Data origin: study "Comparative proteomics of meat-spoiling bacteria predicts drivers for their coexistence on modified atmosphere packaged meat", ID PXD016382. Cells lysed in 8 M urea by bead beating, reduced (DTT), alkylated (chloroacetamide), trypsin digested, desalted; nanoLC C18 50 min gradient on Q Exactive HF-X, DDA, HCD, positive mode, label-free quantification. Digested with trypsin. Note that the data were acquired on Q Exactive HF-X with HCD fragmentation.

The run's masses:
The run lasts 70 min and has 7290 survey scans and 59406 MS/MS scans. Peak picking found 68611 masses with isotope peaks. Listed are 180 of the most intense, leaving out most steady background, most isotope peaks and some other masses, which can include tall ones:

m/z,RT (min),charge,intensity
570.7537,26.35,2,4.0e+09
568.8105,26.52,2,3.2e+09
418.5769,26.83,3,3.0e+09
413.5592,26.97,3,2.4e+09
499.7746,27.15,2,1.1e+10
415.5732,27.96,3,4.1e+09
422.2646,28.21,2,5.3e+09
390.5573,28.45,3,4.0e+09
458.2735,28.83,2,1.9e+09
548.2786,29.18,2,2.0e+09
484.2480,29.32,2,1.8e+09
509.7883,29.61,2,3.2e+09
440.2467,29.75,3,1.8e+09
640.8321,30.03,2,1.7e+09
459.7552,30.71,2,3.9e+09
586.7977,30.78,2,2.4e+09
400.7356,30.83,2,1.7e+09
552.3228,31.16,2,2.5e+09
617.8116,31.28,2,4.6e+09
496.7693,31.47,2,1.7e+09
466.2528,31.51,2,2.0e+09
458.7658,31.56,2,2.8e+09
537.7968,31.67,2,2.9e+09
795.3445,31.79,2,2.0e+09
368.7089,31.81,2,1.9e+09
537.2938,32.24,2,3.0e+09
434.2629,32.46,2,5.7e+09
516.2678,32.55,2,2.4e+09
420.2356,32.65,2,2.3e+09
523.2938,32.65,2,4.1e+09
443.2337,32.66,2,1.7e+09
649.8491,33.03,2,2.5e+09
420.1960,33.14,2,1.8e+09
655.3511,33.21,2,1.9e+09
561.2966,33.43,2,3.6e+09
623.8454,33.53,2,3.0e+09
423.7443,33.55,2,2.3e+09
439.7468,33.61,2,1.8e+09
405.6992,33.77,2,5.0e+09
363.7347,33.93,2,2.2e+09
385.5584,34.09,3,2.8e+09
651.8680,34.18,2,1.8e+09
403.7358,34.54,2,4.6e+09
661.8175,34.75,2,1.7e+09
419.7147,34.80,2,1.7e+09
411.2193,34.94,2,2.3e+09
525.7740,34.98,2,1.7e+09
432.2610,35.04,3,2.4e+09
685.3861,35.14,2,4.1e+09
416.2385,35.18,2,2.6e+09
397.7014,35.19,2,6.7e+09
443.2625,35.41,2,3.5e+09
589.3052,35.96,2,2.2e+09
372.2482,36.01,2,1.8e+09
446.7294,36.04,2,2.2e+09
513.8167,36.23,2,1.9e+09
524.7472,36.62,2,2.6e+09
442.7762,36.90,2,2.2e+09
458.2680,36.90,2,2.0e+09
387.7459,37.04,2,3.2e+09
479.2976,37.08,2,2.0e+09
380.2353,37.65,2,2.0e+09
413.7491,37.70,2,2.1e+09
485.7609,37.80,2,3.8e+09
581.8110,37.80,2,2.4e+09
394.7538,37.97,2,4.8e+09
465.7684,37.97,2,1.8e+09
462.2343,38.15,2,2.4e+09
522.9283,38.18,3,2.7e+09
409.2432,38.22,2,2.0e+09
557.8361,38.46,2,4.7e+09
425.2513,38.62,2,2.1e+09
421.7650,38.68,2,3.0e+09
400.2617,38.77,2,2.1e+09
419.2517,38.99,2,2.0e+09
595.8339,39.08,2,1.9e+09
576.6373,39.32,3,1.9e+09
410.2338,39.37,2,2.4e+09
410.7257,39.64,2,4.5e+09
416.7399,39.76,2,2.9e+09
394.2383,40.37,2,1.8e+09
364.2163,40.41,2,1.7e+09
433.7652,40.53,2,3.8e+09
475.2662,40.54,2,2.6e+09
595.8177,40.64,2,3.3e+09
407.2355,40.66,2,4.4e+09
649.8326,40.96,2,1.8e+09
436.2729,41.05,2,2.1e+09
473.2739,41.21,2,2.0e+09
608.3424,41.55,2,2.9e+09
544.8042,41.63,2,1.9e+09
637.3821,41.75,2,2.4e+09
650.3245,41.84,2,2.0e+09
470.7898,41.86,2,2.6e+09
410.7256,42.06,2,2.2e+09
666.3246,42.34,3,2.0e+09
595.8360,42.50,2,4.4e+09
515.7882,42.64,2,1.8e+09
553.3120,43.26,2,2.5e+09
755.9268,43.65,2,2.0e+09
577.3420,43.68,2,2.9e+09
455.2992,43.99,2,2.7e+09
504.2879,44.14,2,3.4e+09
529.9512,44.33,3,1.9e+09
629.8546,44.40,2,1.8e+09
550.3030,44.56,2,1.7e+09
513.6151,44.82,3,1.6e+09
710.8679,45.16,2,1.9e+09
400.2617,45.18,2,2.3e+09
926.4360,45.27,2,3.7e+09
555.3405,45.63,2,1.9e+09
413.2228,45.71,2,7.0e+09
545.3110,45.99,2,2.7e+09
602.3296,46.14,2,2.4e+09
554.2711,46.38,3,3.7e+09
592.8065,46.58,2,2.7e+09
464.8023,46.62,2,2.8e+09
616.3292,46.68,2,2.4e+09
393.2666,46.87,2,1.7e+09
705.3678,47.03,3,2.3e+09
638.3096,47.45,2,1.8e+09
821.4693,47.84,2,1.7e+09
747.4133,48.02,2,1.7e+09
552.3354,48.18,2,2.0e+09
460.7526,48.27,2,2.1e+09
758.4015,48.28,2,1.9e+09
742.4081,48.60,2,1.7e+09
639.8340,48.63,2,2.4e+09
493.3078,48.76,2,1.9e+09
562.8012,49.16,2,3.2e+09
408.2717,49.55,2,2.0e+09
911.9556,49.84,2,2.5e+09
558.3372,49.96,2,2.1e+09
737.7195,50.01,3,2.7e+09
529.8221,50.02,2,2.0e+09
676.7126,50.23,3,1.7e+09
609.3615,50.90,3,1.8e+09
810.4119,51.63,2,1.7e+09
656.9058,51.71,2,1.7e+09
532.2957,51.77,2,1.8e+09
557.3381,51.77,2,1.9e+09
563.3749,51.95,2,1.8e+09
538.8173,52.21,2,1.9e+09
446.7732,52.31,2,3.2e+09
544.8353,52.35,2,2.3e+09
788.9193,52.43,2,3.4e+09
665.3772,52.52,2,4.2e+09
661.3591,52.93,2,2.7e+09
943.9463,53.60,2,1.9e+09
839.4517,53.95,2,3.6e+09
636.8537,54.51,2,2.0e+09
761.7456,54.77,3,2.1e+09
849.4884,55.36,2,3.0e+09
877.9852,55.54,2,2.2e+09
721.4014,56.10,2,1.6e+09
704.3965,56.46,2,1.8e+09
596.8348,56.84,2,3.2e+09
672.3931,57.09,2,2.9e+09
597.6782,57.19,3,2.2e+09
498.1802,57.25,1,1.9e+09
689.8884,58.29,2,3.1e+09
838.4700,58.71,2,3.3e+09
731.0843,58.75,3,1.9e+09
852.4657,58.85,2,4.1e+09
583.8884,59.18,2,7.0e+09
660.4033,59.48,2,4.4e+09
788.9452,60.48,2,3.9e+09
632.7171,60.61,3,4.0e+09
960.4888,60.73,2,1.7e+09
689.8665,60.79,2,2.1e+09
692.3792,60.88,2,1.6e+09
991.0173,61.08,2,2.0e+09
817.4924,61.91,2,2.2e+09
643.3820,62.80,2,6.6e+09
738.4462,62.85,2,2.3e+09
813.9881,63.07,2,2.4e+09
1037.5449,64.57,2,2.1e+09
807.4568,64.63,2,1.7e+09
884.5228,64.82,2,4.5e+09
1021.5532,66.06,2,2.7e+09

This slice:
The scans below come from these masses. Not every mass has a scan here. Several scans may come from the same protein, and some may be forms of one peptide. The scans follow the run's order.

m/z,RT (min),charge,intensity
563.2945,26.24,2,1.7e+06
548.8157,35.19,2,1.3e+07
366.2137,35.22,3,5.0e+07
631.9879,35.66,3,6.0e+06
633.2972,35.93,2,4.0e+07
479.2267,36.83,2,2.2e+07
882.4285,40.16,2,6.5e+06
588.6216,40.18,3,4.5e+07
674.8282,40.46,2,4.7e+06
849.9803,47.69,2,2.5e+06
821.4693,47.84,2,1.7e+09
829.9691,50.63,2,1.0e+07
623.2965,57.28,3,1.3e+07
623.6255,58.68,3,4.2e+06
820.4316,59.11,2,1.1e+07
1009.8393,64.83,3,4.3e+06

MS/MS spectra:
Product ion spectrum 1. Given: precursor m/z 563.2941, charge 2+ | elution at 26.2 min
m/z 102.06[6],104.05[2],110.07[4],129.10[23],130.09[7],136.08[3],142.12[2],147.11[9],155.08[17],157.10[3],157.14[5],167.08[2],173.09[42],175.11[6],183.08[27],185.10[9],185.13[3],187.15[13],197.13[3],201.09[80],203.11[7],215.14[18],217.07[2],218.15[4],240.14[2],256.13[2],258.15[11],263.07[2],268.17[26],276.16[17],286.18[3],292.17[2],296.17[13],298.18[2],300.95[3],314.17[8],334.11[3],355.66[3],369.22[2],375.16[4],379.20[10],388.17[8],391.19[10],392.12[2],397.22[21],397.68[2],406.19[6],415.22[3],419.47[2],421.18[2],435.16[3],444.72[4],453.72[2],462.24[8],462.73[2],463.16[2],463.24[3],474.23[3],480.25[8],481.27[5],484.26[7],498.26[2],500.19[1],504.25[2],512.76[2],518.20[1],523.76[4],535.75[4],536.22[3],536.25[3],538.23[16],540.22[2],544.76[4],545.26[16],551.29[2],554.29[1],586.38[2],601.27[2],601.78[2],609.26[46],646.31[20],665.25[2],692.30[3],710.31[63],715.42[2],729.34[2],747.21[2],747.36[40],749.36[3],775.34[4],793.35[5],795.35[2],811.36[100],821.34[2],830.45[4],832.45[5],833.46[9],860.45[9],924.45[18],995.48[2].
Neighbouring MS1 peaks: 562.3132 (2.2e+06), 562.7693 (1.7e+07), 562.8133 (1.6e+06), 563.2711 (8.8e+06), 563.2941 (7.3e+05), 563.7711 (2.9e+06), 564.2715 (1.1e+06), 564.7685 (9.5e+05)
Ion assignments: none
Possible sequences: unassigned

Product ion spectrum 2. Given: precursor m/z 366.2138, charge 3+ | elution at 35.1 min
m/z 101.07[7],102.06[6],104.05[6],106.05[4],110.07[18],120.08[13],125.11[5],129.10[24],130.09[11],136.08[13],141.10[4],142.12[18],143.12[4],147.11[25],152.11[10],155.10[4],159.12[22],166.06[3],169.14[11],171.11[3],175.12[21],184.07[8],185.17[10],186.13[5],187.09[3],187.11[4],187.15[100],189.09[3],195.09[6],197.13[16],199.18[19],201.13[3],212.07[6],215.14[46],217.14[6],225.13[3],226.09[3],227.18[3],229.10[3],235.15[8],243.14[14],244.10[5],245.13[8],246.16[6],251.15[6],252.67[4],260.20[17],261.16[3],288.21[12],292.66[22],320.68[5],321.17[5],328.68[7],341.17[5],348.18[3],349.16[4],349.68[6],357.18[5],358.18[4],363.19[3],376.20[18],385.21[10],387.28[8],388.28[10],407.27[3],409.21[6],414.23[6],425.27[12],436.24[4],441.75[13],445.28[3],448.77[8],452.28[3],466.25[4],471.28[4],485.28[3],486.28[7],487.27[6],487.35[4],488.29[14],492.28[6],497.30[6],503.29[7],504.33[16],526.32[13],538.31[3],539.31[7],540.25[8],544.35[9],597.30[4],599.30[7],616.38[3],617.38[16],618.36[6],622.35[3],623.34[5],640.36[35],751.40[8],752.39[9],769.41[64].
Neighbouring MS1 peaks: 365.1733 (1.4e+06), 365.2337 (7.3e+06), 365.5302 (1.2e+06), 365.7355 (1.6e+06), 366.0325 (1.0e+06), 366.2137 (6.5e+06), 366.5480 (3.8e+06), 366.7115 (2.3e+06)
Ion assignments: y1 +R at 175.12, y2 +L at 288.21, y3 +H at 425.27, y4 +T at 526.32, y5 +N at 640.36, y5^2 at 320.68, y6 +E at 769.41, y6^2 at 385.21, y7^2 +I at 441.75, y8^2 +T at 492.28, b2 +LT at 215.14, y5-18 at 622.35, y5-17 at 623.34, y6-18 at 751.40, y6-17 at 752.39, y6-18^2 at 376.20, b2-18 at 197.13, a2 at 187.15, internal IEN at 357.18, immonium E at 102.06, immonium H at 110.07
Possible sequences:
- LTIENTHLR, probability 0.99
Source protein: Replication initiation control protein YabA (dnaH, A0A1D2L6U8)

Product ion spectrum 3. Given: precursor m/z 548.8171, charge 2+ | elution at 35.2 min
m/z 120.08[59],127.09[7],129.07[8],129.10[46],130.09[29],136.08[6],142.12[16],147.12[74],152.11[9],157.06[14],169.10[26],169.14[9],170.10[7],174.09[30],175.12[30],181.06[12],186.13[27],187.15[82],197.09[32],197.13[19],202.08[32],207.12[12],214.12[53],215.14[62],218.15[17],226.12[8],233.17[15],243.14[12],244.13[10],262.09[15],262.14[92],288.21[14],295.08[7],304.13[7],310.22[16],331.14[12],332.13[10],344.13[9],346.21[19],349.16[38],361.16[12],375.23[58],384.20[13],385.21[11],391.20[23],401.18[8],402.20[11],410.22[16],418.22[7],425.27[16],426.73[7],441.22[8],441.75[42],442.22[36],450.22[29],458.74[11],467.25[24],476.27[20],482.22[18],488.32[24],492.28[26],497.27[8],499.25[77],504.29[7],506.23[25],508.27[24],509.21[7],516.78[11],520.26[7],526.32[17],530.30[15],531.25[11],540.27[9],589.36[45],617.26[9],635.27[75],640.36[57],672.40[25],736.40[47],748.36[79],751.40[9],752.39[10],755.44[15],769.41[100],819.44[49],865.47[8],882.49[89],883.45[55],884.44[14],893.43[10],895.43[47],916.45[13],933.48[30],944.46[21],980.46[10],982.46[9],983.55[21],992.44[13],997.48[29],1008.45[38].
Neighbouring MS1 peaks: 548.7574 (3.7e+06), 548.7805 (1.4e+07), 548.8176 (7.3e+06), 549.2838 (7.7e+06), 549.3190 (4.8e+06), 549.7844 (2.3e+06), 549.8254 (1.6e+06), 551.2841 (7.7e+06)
The same neutral mass as scan 2, in a different charge state and at about the same time. Recurring here: scan 2's y2, y3, y4, y5, y6, y6^2, y7^2 and y8^2.
Ion assignments: y1 +R at 175.12, y2 +L at 288.21, y3 +H at 425.27, y4 +T at 526.32, y5 +N at 640.36, y6 +E at 769.41, y6^2 at 385.21, y7 +I at 882.49, y7^2 at 441.75, y8 +T at 983.55, y8^2 at 492.28, b2 +LT at 215.14, y6-18 at 751.40, y6-17 at 752.39, y7-17 at 865.47, b2-18 at 197.13, b3-18 at 310.22, a2 at 187.15
Possible sequences:
- LTIENTHLR, probability 0.99
Source protein: Replication initiation control protein YabA (dnaH, A0A1D2L6U8)

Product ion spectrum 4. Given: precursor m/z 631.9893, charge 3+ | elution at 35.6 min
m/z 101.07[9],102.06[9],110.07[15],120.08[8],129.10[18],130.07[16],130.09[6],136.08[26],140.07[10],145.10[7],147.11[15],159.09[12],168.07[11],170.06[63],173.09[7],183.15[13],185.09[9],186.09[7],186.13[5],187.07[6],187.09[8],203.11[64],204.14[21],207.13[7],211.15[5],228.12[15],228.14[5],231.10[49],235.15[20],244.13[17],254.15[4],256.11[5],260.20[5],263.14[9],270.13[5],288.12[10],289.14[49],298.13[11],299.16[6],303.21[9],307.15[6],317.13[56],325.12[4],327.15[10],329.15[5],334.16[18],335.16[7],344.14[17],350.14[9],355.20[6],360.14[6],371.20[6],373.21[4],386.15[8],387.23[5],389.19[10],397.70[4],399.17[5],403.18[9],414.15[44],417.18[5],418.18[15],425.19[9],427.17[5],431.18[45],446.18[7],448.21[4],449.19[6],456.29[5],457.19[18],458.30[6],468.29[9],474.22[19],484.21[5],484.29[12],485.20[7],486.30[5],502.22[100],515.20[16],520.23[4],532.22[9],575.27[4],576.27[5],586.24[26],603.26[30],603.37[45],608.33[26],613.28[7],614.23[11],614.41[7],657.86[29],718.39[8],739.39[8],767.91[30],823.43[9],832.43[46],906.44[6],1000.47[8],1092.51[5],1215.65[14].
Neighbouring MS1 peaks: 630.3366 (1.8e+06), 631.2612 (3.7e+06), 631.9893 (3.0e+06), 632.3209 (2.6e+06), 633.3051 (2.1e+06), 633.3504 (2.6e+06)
Ion assignments: y1 +K at 147.11, y2 +G at 204.14, y3 +V at 303.21, y11 at 1215.65, y11^2 at 608.33, y12^2 +V at 657.86, y13^2 +Y at 739.39, y14^2 +G at 767.91, y15^2 +E at 832.43, b2 +TE at 231.10, b3 +E at 360.14, y1-18 at 129.10, y1-17 at 130.09, y2-18 at 186.13, y15-18^2 at 823.43, a2 at 203.11, internal EGY at 350.14, immonium E at 102.06, immonium Y at 136.08
Possible sequences:
- TEEGYVSSENRPELVGK, probability 0.99
Source protein: Putative membrane bound hydrolase (BTBSAS_230009, A0A2X0RMQ0)

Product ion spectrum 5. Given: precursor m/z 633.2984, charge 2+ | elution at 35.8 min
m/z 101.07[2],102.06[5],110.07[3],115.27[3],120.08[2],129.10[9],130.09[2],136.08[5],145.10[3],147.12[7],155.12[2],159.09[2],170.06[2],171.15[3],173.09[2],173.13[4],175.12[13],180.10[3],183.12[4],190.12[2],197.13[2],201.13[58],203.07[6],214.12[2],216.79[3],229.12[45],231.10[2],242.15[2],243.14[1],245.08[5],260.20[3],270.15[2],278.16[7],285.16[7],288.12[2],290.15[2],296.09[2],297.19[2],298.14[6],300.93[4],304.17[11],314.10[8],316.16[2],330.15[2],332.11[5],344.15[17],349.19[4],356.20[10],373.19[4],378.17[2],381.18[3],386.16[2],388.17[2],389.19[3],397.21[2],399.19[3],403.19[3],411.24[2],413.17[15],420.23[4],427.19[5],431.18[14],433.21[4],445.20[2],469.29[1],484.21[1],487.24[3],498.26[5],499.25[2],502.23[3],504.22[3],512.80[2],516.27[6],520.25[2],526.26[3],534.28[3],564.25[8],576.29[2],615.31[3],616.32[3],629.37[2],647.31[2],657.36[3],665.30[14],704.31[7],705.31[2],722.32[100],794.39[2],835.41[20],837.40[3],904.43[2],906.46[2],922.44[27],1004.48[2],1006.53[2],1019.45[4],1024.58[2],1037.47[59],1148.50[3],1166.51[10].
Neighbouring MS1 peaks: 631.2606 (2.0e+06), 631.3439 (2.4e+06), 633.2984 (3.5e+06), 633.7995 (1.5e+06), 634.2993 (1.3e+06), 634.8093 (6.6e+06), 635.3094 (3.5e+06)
Ion assignments: y1 +R at 175.12, y2 +E at 304.17, y3 +E at 433.21, y4 +M at 564.25, y5 +T at 665.30, y6 +G at 722.32, y7 +I at 835.41, y8 +S at 922.44, y9 +D at 1037.47, y10 +E at 1166.51, b2 +VE at 229.12, b3 +D at 344.15, b4 +S at 431.18, y6-18 at 704.31, y8-18 at 904.43, y9-18 at 1019.45, y10-18 at 1148.50, b4-18 at 413.17, b5-18 at 526.26, a2 at 201.13, a3 at 316.16, a4 at 403.19, internal DS at 203.07, internal ED at 245.08, internal EDS-18 at 314.10, internal EDS at 332.11, internal EDSI at 445.20, immonium E at 102.06
Possible sequences:
- VEDSIGTMEER, probability 0.99
Source protein: DUF1269 domain-containing protein (BTBSAS_230019, A0A1D2KAT2)

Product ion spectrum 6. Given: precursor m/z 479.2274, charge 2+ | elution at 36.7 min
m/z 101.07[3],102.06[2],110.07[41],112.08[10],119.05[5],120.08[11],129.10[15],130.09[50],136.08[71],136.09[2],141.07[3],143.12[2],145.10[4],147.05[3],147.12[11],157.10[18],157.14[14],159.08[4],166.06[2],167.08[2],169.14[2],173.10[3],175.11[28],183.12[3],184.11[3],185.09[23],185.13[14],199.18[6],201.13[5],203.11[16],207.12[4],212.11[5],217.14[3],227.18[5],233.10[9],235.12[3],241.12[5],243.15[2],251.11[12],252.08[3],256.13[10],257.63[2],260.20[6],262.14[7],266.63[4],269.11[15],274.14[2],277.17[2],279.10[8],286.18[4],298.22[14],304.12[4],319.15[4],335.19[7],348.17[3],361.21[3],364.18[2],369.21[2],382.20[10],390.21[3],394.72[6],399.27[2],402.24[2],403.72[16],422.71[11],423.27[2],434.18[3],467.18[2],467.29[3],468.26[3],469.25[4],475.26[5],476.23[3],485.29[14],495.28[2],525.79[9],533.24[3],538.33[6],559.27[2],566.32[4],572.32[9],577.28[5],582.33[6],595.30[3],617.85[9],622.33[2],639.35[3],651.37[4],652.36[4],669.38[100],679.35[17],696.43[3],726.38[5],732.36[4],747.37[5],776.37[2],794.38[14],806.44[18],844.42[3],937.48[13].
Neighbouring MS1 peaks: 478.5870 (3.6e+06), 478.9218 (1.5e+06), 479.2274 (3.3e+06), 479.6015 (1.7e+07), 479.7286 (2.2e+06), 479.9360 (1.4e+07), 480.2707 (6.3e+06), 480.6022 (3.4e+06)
Ion assignments: y1 +K at 147.12, y2 +D at 262.14, y3 +V at 361.21, y4 +N at 475.26, y5 +F at 622.33, y6 +G at 679.35, y7 +D at 794.38, b2 +YD at 279.10, y1-18 at 129.10, y1-17 at 130.09, y7-18 at 776.37, a2 at 251.11, internal GFN at 319.15, immonium F at 120.08, immonium Y at 136.08
Possible sequences:
- YDGFNVDK, probability 0.99
Source protein: DUF1269 domain-containing protein (BTBSAS_230019, A0A1D2KAT2)
Probable co-eluting peptide: TTAIIMHPSPVNR, 3+, precursor 479.60. Ions: b2 at 203.11, b3 at 274.14, y4 at 485.29, y5 at 572.32, y6 at 669.38, y7 at 806.44, y8 at 937.48

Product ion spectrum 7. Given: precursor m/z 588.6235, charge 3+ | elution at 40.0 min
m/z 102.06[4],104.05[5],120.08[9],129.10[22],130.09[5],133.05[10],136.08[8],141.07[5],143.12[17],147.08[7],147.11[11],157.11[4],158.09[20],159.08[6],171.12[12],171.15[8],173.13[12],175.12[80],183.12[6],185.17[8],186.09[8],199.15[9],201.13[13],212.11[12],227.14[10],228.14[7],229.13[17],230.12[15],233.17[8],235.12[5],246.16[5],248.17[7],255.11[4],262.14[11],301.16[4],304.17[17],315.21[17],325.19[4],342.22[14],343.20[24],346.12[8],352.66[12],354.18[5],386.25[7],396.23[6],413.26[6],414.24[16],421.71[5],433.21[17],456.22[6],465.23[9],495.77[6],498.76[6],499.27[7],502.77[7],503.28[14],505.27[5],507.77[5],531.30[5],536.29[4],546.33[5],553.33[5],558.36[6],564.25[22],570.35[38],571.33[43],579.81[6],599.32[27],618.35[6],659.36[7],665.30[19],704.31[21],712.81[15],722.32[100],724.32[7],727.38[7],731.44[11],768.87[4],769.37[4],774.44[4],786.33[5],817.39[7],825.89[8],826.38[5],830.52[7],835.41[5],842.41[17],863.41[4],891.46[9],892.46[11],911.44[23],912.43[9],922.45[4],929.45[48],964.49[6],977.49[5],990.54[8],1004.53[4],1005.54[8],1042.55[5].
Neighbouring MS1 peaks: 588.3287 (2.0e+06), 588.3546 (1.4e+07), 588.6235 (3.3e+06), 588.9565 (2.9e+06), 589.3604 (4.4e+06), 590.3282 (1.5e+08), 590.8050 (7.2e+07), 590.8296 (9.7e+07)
Compared with scan 5, the neutral mass is about 498.27 Da heavier. Recurring here: scan 5's y1, y2, y3, y4, y5, y6, y7 and y8. Moved by the same mass: scan 5's b2 to 727.38 (b6 here), b3 to 842.41 (b7 here), b4 to 929.45 (b8 here).
Ion assignments: y1 +R at 175.12, y2 +E at 304.17, y3 +E at 433.21, y4 +M at 564.25, y5 +T at 665.30, y6 +G at 722.32, y7 +I at 835.41, y8 +S at 922.45, y13^2 at 768.87, y14^2 +N at 825.89, b2 +LN at 228.14, b4 +DR at 499.27, b6 +VE at 727.38, b7 +D at 842.41, b7^2 at 421.71, b8 +S at 929.45, b8^2 at 465.23, y1-18 at 157.11, y1-17 at 158.09, y6-18 at 704.31, y6-18^2 at 352.66, b8-18 at 911.44, b8-18^2 at 456.22, immonium E at 102.06, immonium M at 104.05, y13^2+i at 769.37
Possible sequences:
- LNDRVEDSIGTMEER, probability 0.99
Source protein: DUF1269 domain-containing protein (BTBSAS_230019, A0A1D2KAT2)

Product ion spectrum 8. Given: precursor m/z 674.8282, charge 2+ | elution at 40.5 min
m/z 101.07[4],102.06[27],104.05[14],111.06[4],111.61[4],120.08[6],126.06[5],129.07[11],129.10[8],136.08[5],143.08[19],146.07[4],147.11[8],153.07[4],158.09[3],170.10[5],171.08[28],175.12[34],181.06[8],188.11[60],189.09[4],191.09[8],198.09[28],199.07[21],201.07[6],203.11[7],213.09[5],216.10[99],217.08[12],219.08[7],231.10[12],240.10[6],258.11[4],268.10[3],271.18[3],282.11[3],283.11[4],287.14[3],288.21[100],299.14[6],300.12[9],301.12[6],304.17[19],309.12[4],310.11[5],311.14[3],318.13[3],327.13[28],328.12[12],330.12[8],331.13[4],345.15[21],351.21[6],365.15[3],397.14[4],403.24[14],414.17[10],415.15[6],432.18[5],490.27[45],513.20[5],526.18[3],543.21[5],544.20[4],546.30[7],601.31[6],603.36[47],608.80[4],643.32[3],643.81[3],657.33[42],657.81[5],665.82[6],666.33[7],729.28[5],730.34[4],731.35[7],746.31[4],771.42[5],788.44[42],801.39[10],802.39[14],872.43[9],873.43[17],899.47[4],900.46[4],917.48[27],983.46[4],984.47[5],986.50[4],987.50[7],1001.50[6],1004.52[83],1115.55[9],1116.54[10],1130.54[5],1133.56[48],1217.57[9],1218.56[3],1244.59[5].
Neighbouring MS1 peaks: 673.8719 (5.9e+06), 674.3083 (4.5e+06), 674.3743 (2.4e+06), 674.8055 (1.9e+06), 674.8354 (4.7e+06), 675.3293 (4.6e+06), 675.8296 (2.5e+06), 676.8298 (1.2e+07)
Ion assignments: y1 +R at 175.12, y2 +L at 288.21, y3 +D at 403.24, y4 +S at 490.27, y5 +L at 603.36, y7 +NA at 788.44, y8 +E at 917.48, y9 +S at 1004.52, y10 +E at 1133.56, b2 +NT at 216.10, b3 +E at 345.15, b4 +S at 432.18, b7 +ENA at 746.31, y1-17 at 158.09, y2-17 at 271.18, y7-17 at 771.42, y8-18 at 899.47, y8-17 at 900.46, y9-18 at 986.50, y10-18 at 1115.55, y10-17 at 1116.54, y11-17 at 1217.57, y11-18^2 at 608.80, b2-18 at 198.09, b2-17 at 199.07, b3-18 at 327.13, b3-17 at 328.12, b4-18 at 414.17, b4-17 at 415.15, b5-18 at 543.21, b5-17 at 544.20, b7-17 at 729.28, a2 at 188.11, precursor-18^2 at 665.82, internal ES-28 at 189.09, internal TE-28 at 203.11, internal TE-18 at 213.09, internal ES at 217.08, internal TE at 231.10, internal TES-18 at 300.12, internal TES at 318.13, immonium E at 102.06, precursor-18^2+i at 666.33
Possible sequences:
- NTESENALSDLR, probability 0.99
Source protein: DUF1269 domain-containing protein (BTBSAS_230019, A0A1D2KAT2)
Probable co-eluting peptide: MSEQAAESYGFK, 2+, precursor 674.31. Ions: y1 at 147.11, b2 at 219.08, y3 at 351.21, y5 at 601.31, y7 at 801.39, y8 at 872.43

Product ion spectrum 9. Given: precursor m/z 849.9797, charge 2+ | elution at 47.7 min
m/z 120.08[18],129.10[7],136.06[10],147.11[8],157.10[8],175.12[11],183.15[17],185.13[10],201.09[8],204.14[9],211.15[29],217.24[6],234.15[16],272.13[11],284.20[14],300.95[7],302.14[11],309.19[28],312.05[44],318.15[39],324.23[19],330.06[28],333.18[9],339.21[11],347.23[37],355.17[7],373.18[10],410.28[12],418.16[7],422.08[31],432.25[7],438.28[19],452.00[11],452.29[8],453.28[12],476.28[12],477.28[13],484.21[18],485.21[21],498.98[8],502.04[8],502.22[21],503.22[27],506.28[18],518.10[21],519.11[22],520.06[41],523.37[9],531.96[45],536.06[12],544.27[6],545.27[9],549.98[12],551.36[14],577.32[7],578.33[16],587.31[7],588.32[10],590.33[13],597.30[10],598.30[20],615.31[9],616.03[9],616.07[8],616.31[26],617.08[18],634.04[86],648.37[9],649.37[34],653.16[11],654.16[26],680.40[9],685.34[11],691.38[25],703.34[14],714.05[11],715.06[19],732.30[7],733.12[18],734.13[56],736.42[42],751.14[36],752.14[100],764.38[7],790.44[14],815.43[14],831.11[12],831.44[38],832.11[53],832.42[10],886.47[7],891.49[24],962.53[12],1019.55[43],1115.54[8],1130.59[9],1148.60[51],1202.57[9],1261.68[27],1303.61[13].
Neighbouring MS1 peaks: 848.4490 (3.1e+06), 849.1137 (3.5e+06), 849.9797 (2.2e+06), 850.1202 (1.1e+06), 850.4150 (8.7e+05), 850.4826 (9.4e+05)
Ion assignments: y1 +K at 147.11, y2 +E[+57.0215] at 333.18, y3 +V at 432.25, y5 +GT at 590.33, y6 +T at 691.38, y7 +V at 790.44, y8 +T at 891.49, y9 +A at 962.53, y10 +G at 1019.55, y11 +E at 1148.60, y12 +I at 1261.68, y14^2 +PL at 736.42, b2 +VG at 157.10, b5 +APL at 438.28, b6 +I at 551.36, b7 +E at 680.40, y11-18 at 1130.59, a2 at 129.10, a5 at 410.28, a6 at 523.37
Possible sequences:
- VGAPLIEGATVTGTVE[+57.0215]K, probability 0.75
Source protein: Large ribosomal subunit protein bL21 (rplU, A0A1D2K1D8), if the peptide is right

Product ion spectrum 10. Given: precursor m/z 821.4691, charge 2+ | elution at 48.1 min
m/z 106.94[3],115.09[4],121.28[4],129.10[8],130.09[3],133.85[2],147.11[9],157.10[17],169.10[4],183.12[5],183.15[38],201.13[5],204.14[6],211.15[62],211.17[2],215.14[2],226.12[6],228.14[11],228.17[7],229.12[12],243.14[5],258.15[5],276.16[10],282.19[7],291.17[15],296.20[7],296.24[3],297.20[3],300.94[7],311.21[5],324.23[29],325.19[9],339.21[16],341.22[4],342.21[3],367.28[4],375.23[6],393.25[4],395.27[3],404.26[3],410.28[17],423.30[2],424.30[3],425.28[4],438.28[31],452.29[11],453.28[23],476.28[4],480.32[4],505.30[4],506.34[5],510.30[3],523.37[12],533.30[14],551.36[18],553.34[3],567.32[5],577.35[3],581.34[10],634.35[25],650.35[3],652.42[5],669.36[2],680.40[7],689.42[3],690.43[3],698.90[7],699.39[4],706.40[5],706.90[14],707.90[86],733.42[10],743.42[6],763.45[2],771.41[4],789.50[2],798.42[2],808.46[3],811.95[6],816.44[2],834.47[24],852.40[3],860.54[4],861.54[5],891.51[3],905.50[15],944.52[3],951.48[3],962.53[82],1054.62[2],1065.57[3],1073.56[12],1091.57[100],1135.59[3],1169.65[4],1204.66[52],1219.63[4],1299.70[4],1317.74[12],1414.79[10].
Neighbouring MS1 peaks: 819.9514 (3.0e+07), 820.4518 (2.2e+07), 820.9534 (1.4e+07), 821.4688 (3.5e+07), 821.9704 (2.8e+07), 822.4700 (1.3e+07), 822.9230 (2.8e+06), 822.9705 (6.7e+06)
Ion assignments: y1 +K at 147.11, y2 +E at 276.16, y3 +V at 375.23, y4 +T at 476.28, y5 +G at 533.30, y6 +T at 634.35, y7 +V at 733.42, y8 +T at 834.47, y9 +A at 905.50, y10 +G at 962.53, y11 +E at 1091.57, y12 +I at 1204.66, y13 +L at 1317.74, y14 +P at 1414.79, y14^2 at 707.90, y15^2 +A at 743.42, b2 +VG at 157.10, b3 +A at 228.14, b4 +P at 325.19, b5 +L at 438.28, b6 +I at 551.36, b7 +E at 680.40, b9 +GA at 808.46, y1-17 at 130.09, y2-18 at 258.15, y10-18 at 944.52, y11-18 at 1073.56, y14-18^2 at 698.90, y14-17^2 at 699.39, b10-18 at 891.51, a2 at 129.10, a4 at 297.20, a5 at 410.28, a6 at 523.37, internal AP at 169.10, internal TV-18 at 183.12, internal PL-28 at 183.15, internal TV at 201.13, internal PL at 211.15, internal IE-28 at 215.14, internal GAP at 226.12, internal VE at 229.12, internal IE at 243.14, internal APL at 282.19, internal PLI at 324.23, internal GAPL at 339.21, internal APLI at 395.27, internal PLIE at 453.28, internal PLIEG at 510.30, internal PLIEGA at 581.34
Possible sequences:
- VGAPLIEGATVTGTVEK, probability 0.99
Source protein: Large ribosomal subunit protein bL21 (rplU, A0A1D2K1D8)

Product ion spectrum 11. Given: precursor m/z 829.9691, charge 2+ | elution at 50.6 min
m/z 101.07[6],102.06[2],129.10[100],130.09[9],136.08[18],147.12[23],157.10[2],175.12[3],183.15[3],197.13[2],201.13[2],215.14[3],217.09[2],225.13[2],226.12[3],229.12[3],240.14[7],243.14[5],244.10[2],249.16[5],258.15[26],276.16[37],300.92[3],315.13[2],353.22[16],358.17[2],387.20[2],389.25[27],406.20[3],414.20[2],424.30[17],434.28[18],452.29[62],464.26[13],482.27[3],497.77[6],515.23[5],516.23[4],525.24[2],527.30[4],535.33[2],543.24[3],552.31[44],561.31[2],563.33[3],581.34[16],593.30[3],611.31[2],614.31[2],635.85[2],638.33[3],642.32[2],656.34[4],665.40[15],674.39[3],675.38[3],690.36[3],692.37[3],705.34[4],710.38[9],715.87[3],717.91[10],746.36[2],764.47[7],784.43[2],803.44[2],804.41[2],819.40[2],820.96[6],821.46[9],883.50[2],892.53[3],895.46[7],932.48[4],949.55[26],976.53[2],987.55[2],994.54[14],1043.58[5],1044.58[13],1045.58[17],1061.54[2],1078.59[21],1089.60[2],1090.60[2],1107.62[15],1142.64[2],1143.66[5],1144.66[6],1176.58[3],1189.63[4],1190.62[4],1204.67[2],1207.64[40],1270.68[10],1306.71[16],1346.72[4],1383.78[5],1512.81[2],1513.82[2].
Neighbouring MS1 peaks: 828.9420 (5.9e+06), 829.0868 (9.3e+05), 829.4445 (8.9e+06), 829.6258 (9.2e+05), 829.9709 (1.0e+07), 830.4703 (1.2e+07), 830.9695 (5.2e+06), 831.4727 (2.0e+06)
Ion assignments: y1 +K at 147.12, y2 +E at 276.16, y3 +I at 389.25, y4 +Y at 552.31, y5 +I at 665.40, y6 +V at 764.47, y7 +Q at 892.53, y8 +G at 949.55, y9 +E at 1078.59, y10 +E at 1207.64, y11 +V at 1306.71, y12^2 +K at 717.91, b2 +[-17.0265]-QL at 225.13, b3 +K at 353.22, b4 +V at 452.29, b5 +E at 581.34, b6 +E at 710.38, b8 +GQ at 895.46, b9 +V at 994.54, b9^2 at 497.77, b10 +I at 1107.62, b11 +Y at 1270.68, b11^2 at 635.85, b12 +I at 1383.78, b13 +E at 1512.81, y1-18 at 129.10, y1-17 at 130.09, y2-18 at 258.15, y10-18 at 1189.63, y10-17 at 1190.62, b4-18 at 434.28, b5-18 at 563.33, b6-18 at 692.37, b9-18 at 976.53, b10-17 at 1090.60, a2 at 197.13, a4 at 424.30, precursor-18^2 at 820.96, precursor-17^2 at 821.46, internal VE-28 at 201.13, internal IE-28 at 215.14, internal VE at 229.12, internal IE at 243.14, internal EGQ at 315.13, internal VEE at 358.17, internal YIE at 406.20, internal EGQV at 414.20, immonium Q at 101.07, immonium E at 102.06, immonium Y at 136.08, b13+i at 1513.82
Possible sequences:
- [-17.0265]-QLKVEEGQVIYIEK, probability 0.99
Source protein: Large ribosomal subunit protein bL21 (rplU, A0A1D2K1D8)

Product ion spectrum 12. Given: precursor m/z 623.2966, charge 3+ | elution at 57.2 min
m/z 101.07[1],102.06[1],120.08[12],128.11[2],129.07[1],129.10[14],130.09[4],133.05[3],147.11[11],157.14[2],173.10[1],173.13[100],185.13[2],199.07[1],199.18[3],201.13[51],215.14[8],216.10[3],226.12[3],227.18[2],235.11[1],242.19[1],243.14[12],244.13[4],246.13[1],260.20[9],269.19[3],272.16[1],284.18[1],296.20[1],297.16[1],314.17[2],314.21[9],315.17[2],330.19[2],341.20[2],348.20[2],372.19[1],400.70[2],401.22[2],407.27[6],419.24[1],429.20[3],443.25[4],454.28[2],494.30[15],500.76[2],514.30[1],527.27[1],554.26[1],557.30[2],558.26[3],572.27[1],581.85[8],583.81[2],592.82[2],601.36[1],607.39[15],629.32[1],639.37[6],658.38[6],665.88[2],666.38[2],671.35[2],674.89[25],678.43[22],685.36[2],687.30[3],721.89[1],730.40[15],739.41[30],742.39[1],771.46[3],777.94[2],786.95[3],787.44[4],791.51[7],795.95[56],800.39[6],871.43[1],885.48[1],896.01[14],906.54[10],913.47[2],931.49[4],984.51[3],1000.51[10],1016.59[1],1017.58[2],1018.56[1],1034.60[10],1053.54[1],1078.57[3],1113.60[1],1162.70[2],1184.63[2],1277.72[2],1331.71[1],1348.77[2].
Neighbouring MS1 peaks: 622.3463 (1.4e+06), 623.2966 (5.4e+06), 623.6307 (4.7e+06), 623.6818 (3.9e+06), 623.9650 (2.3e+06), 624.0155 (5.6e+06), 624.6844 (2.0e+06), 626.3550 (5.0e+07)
Ion assignments: y1 +K at 147.11, y2 +H at 284.18, y3 +G at 341.20, y4 +L at 454.28, y5 +F at 601.36, y6 +G at 658.38, y7 +L at 771.46, y8 +C[+57.0215] at 931.49, y9 +F at 1078.57, b2 +TN at 216.10, y1-18 at 129.10, y1-17 at 130.09, b2-17 at 199.07, immonium E at 102.06, immonium F at 120.08, immonium C(cam) at 133.05
Possible sequences:
- TNGEDC[+57.0215]LFC[+57.0215]LGFLGHK, probability 0.90
Source protein: Replication initiation control protein YabA (dnaH, A0A1D2L6U8)

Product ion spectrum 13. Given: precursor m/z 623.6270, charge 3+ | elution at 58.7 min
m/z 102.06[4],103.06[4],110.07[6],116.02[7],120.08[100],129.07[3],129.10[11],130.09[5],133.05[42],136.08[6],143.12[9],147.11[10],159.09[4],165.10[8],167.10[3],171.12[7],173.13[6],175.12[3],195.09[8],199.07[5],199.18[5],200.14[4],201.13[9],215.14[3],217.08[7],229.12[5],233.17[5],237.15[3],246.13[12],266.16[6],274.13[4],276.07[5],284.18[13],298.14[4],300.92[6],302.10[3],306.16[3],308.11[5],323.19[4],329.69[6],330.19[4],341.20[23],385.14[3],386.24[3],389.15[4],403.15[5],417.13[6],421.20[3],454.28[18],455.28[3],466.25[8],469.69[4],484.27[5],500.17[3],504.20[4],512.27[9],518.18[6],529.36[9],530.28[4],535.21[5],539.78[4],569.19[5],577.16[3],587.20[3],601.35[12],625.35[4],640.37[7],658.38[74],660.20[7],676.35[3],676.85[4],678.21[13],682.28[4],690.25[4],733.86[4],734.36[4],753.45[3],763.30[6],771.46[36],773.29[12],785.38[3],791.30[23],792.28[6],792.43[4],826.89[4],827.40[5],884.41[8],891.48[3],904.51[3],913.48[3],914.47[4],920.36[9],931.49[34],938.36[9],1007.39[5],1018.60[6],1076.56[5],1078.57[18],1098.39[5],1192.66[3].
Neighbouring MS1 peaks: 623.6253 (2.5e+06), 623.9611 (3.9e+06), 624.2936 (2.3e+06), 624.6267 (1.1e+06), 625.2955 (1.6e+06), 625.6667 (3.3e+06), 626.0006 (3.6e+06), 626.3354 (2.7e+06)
Compared with scan 12, this peptide measures about 0.99 Da heavier. Shared peaks include scan 12's y2, y3, y4, y5, y6, y7, y8 and y9.
Ion assignments: y1 +K at 147.11, y2 +H at 284.18, y3 +G at 341.20, y4 +L at 454.28, y5 +F at 601.35, y6 +G at 658.38, y6^2 at 329.69, y7 +L at 771.46, y7^2 at 386.24, y8 +C[+57.0215] at 931.49, y8^2 at 466.25, y9 +F at 1078.57, y9^2 at 539.78, y12^2 +DC[+57.0215]L at 733.86, y14^2 +GE at 826.89, y15^2 +N[+0.9840] at 884.41, b4 at 403.15, b5 +D at 518.18, b6 +C[+57.0215] at 678.21, b7 +L at 791.30, b8 +F at 938.36, b9 +C[+57.0215] at 1098.39, y1-18 at 129.10, y1-17 at 130.09, y2-18 at 266.16, y3-18 at 323.19, y8-17 at 914.47, b2-18 at 199.07, b4-18 at 385.14, b5-18 at 500.17, b6-18 at 660.20, b7-18 at 773.29, b8-18 at 920.36, internal LG-28 at 143.12, internal GH-28 at 167.10, internal LG at 171.12, internal GH at 195.09, internal C[+57.0215]L-28 at 246.13, internal C[+57.0215]L at 274.13, internal DC[+57.0215] at 276.07, internal N[+0.9840]GE at 302.10, internal FC[+57.0215] at 308.11, internal DC[+57.0215]L at 389.15, internal N[+0.9840]GED at 417.13, internal C[+57.0215]LF at 421.20, immonium E at 102.06, immonium H at 110.07, immonium F at 120.08, immonium C(cam) at 133.05, y12^2+i at 734.36, y14^2+i at 827.40
Possible sequences:
- TN[+0.9840]GEDC[+57.0215]LFC[+57.0215]LGFLGHK, probability 0.99
Source protein: Replication initiation control protein YabA (dnaH, A0A1D2L6U8)

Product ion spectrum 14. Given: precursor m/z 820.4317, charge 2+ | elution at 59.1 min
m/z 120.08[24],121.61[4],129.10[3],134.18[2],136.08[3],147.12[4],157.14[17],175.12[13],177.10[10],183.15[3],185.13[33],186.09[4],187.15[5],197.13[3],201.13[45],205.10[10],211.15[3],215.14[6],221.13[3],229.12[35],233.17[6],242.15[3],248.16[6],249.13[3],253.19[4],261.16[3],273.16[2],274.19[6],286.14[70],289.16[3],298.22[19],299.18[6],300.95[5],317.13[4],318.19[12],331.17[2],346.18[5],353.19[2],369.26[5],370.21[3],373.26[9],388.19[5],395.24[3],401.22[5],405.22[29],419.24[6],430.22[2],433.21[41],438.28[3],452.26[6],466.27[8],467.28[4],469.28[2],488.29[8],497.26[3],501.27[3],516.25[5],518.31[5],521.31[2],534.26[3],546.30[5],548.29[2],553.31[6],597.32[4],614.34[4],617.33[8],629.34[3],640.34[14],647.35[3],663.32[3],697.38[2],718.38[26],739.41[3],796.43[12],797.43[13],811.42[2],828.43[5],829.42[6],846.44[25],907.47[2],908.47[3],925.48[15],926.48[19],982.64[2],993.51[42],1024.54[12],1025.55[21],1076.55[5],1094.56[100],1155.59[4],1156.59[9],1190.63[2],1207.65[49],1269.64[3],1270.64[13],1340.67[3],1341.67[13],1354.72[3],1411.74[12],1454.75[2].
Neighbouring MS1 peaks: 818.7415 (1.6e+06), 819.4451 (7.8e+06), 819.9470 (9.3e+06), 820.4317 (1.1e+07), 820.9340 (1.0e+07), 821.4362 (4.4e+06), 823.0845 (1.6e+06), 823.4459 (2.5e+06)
Ion assignments: y1 +R at 175.12, y2 +V at 274.19, y3 +V at 373.26, y4 +D at 488.29, y5 +E at 617.33, y6 +T at 718.38, y7 +Q at 846.44, y8 +F at 993.51, y8^2 at 497.26, y9 +T at 1094.56, y10 +I at 1207.65, y11 +F at 1354.72, y12 +G at 1411.74, b2 +DI at 229.12, b3 +G at 286.14, b4 +F at 433.21, b5 +I at 546.30, b6 +T at 647.35, y7-18 at 828.43, y7-17 at 829.42, y9-18 at 1076.55, y10-17 at 1190.63, y12-18^2 at 697.38, b6-18 at 629.34, a2 at 201.13, a4 at 405.22, a5 at 518.31, precursor-18^2 at 811.42, internal GF-28 at 177.10, internal IT-28 at 187.15, internal IT-18 at 197.13, internal GF at 205.10, internal IT at 215.14, internal TF-28 at 221.13, internal FI-28 at 233.17, internal TF at 249.13, internal FI at 261.16, internal IGF at 318.19, internal GFIT at 419.24, immonium F at 120.08
Possible sequences:
- DIGFITFQTEDVVR, probability 0.99
Source protein: PhoH-like protein (CNY62_09665, A0A1D2LDX6)
Probable co-eluting peptide: ALIANMVEGVSTGFTK, 2+, precursor 819.44. Ions: y1 at 147.12, b2 at 185.13, y2 at 248.16, b3 at 298.22, b4 at 369.26, y3 at 395.24, y4 at 452.26, y5 at 553.31, b6 at 614.34, y6 at 640.34, y7 at 739.41, y8 at 796.43, y9 at 925.48, y10 at 1024.54, y11 at 1155.59, y12 at 1269.64, y13 at 1340.67

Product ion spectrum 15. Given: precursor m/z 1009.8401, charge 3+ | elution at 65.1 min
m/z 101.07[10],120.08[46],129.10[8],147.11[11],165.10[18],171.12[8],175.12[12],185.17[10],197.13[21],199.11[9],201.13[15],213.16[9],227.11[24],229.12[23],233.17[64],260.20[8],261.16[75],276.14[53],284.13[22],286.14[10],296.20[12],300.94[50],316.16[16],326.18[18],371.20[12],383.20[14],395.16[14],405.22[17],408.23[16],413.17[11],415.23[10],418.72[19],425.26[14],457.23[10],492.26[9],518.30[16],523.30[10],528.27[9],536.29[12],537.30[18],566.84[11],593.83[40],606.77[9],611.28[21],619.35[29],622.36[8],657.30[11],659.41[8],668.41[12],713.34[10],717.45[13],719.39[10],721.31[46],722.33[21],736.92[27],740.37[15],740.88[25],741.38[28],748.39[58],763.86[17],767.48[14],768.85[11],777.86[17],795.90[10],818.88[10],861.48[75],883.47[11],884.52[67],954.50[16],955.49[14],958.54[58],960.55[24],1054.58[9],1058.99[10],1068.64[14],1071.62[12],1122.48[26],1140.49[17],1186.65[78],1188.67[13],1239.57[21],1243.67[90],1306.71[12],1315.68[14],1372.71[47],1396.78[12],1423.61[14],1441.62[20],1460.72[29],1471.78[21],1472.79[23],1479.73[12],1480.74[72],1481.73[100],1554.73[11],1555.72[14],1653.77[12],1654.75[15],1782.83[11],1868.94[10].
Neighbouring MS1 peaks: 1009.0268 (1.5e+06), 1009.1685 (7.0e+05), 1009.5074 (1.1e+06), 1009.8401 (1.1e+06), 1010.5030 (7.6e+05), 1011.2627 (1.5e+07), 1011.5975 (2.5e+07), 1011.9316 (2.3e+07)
Ion assignments: none
Possible sequences: not identified

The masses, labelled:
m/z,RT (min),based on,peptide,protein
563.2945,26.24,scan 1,no label,-
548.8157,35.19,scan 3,LTIENTHLR,dnaH
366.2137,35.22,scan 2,LTIENTHLR,dnaH
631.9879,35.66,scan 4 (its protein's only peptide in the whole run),TEEGYVSSENRPELVGK,Putative membrane bound hydrolase (A0A2X0RMQ0) (rests on one peptide)
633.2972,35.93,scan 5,VEDSIGTMEER,DUF1269 domain-containing protein (A0A1D2KAT2)
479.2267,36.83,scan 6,YDGFNVDK,DUF1269 domain-containing protein (A0A1D2KAT2)
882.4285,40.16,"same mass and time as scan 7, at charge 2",LNDRVEDSIGTMEER,DUF1269 domain-containing protein (A0A1D2KAT2)
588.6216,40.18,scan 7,LNDRVEDSIGTMEER,DUF1269 domain-containing protein (A0A1D2KAT2)
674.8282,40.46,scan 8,NTESENALSDLR,DUF1269 domain-containing protein (A0A1D2KAT2)
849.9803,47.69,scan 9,VGAPLIEGATVTGTVE[+57.0215]K (uncertain),"rplU, if the peptide is right"
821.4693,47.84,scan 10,VGAPLIEGATVTGTVEK,rplU
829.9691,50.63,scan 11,[-17.0265]-QLKVEEGQVIYIEK,rplU
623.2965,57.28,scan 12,TNGEDC[+57.0215]LFC[+57.0215]LGFLGHK,dnaH
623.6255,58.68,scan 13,TN[+0.9840]GEDC[+57.0215]LFC[+57.0215]LGFLGHK,dnaH
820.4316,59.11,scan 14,DIGFITFQTEDVVR,PhoH-like protein (A0A1D2LDX6)
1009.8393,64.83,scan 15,no label,-

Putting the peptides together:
- Scans 2, 3, 12 and 13: 2 peptides of Replication initiation control protein YabA (dnaH, A0A1D2L6U8). These scans cover residues 41-49 and 105-120 of its 122 residues.
- Scans 5, 6, 7 and 8: 4 peptides of DUF1269 domain-containing protein (BTBSAS_230019, A0A1D2KAT2). These scans cover residues 12-23, 47-54 and 175-189 of its 196 residues.
- Scans 10 and 11: 2 peptides of Large ribosomal subunit protein bL21 (rplU, A0A1D2K1D8). These scans cover residues 11-24 and 48-64 of its 102 residues. Scan 9 may belong here too.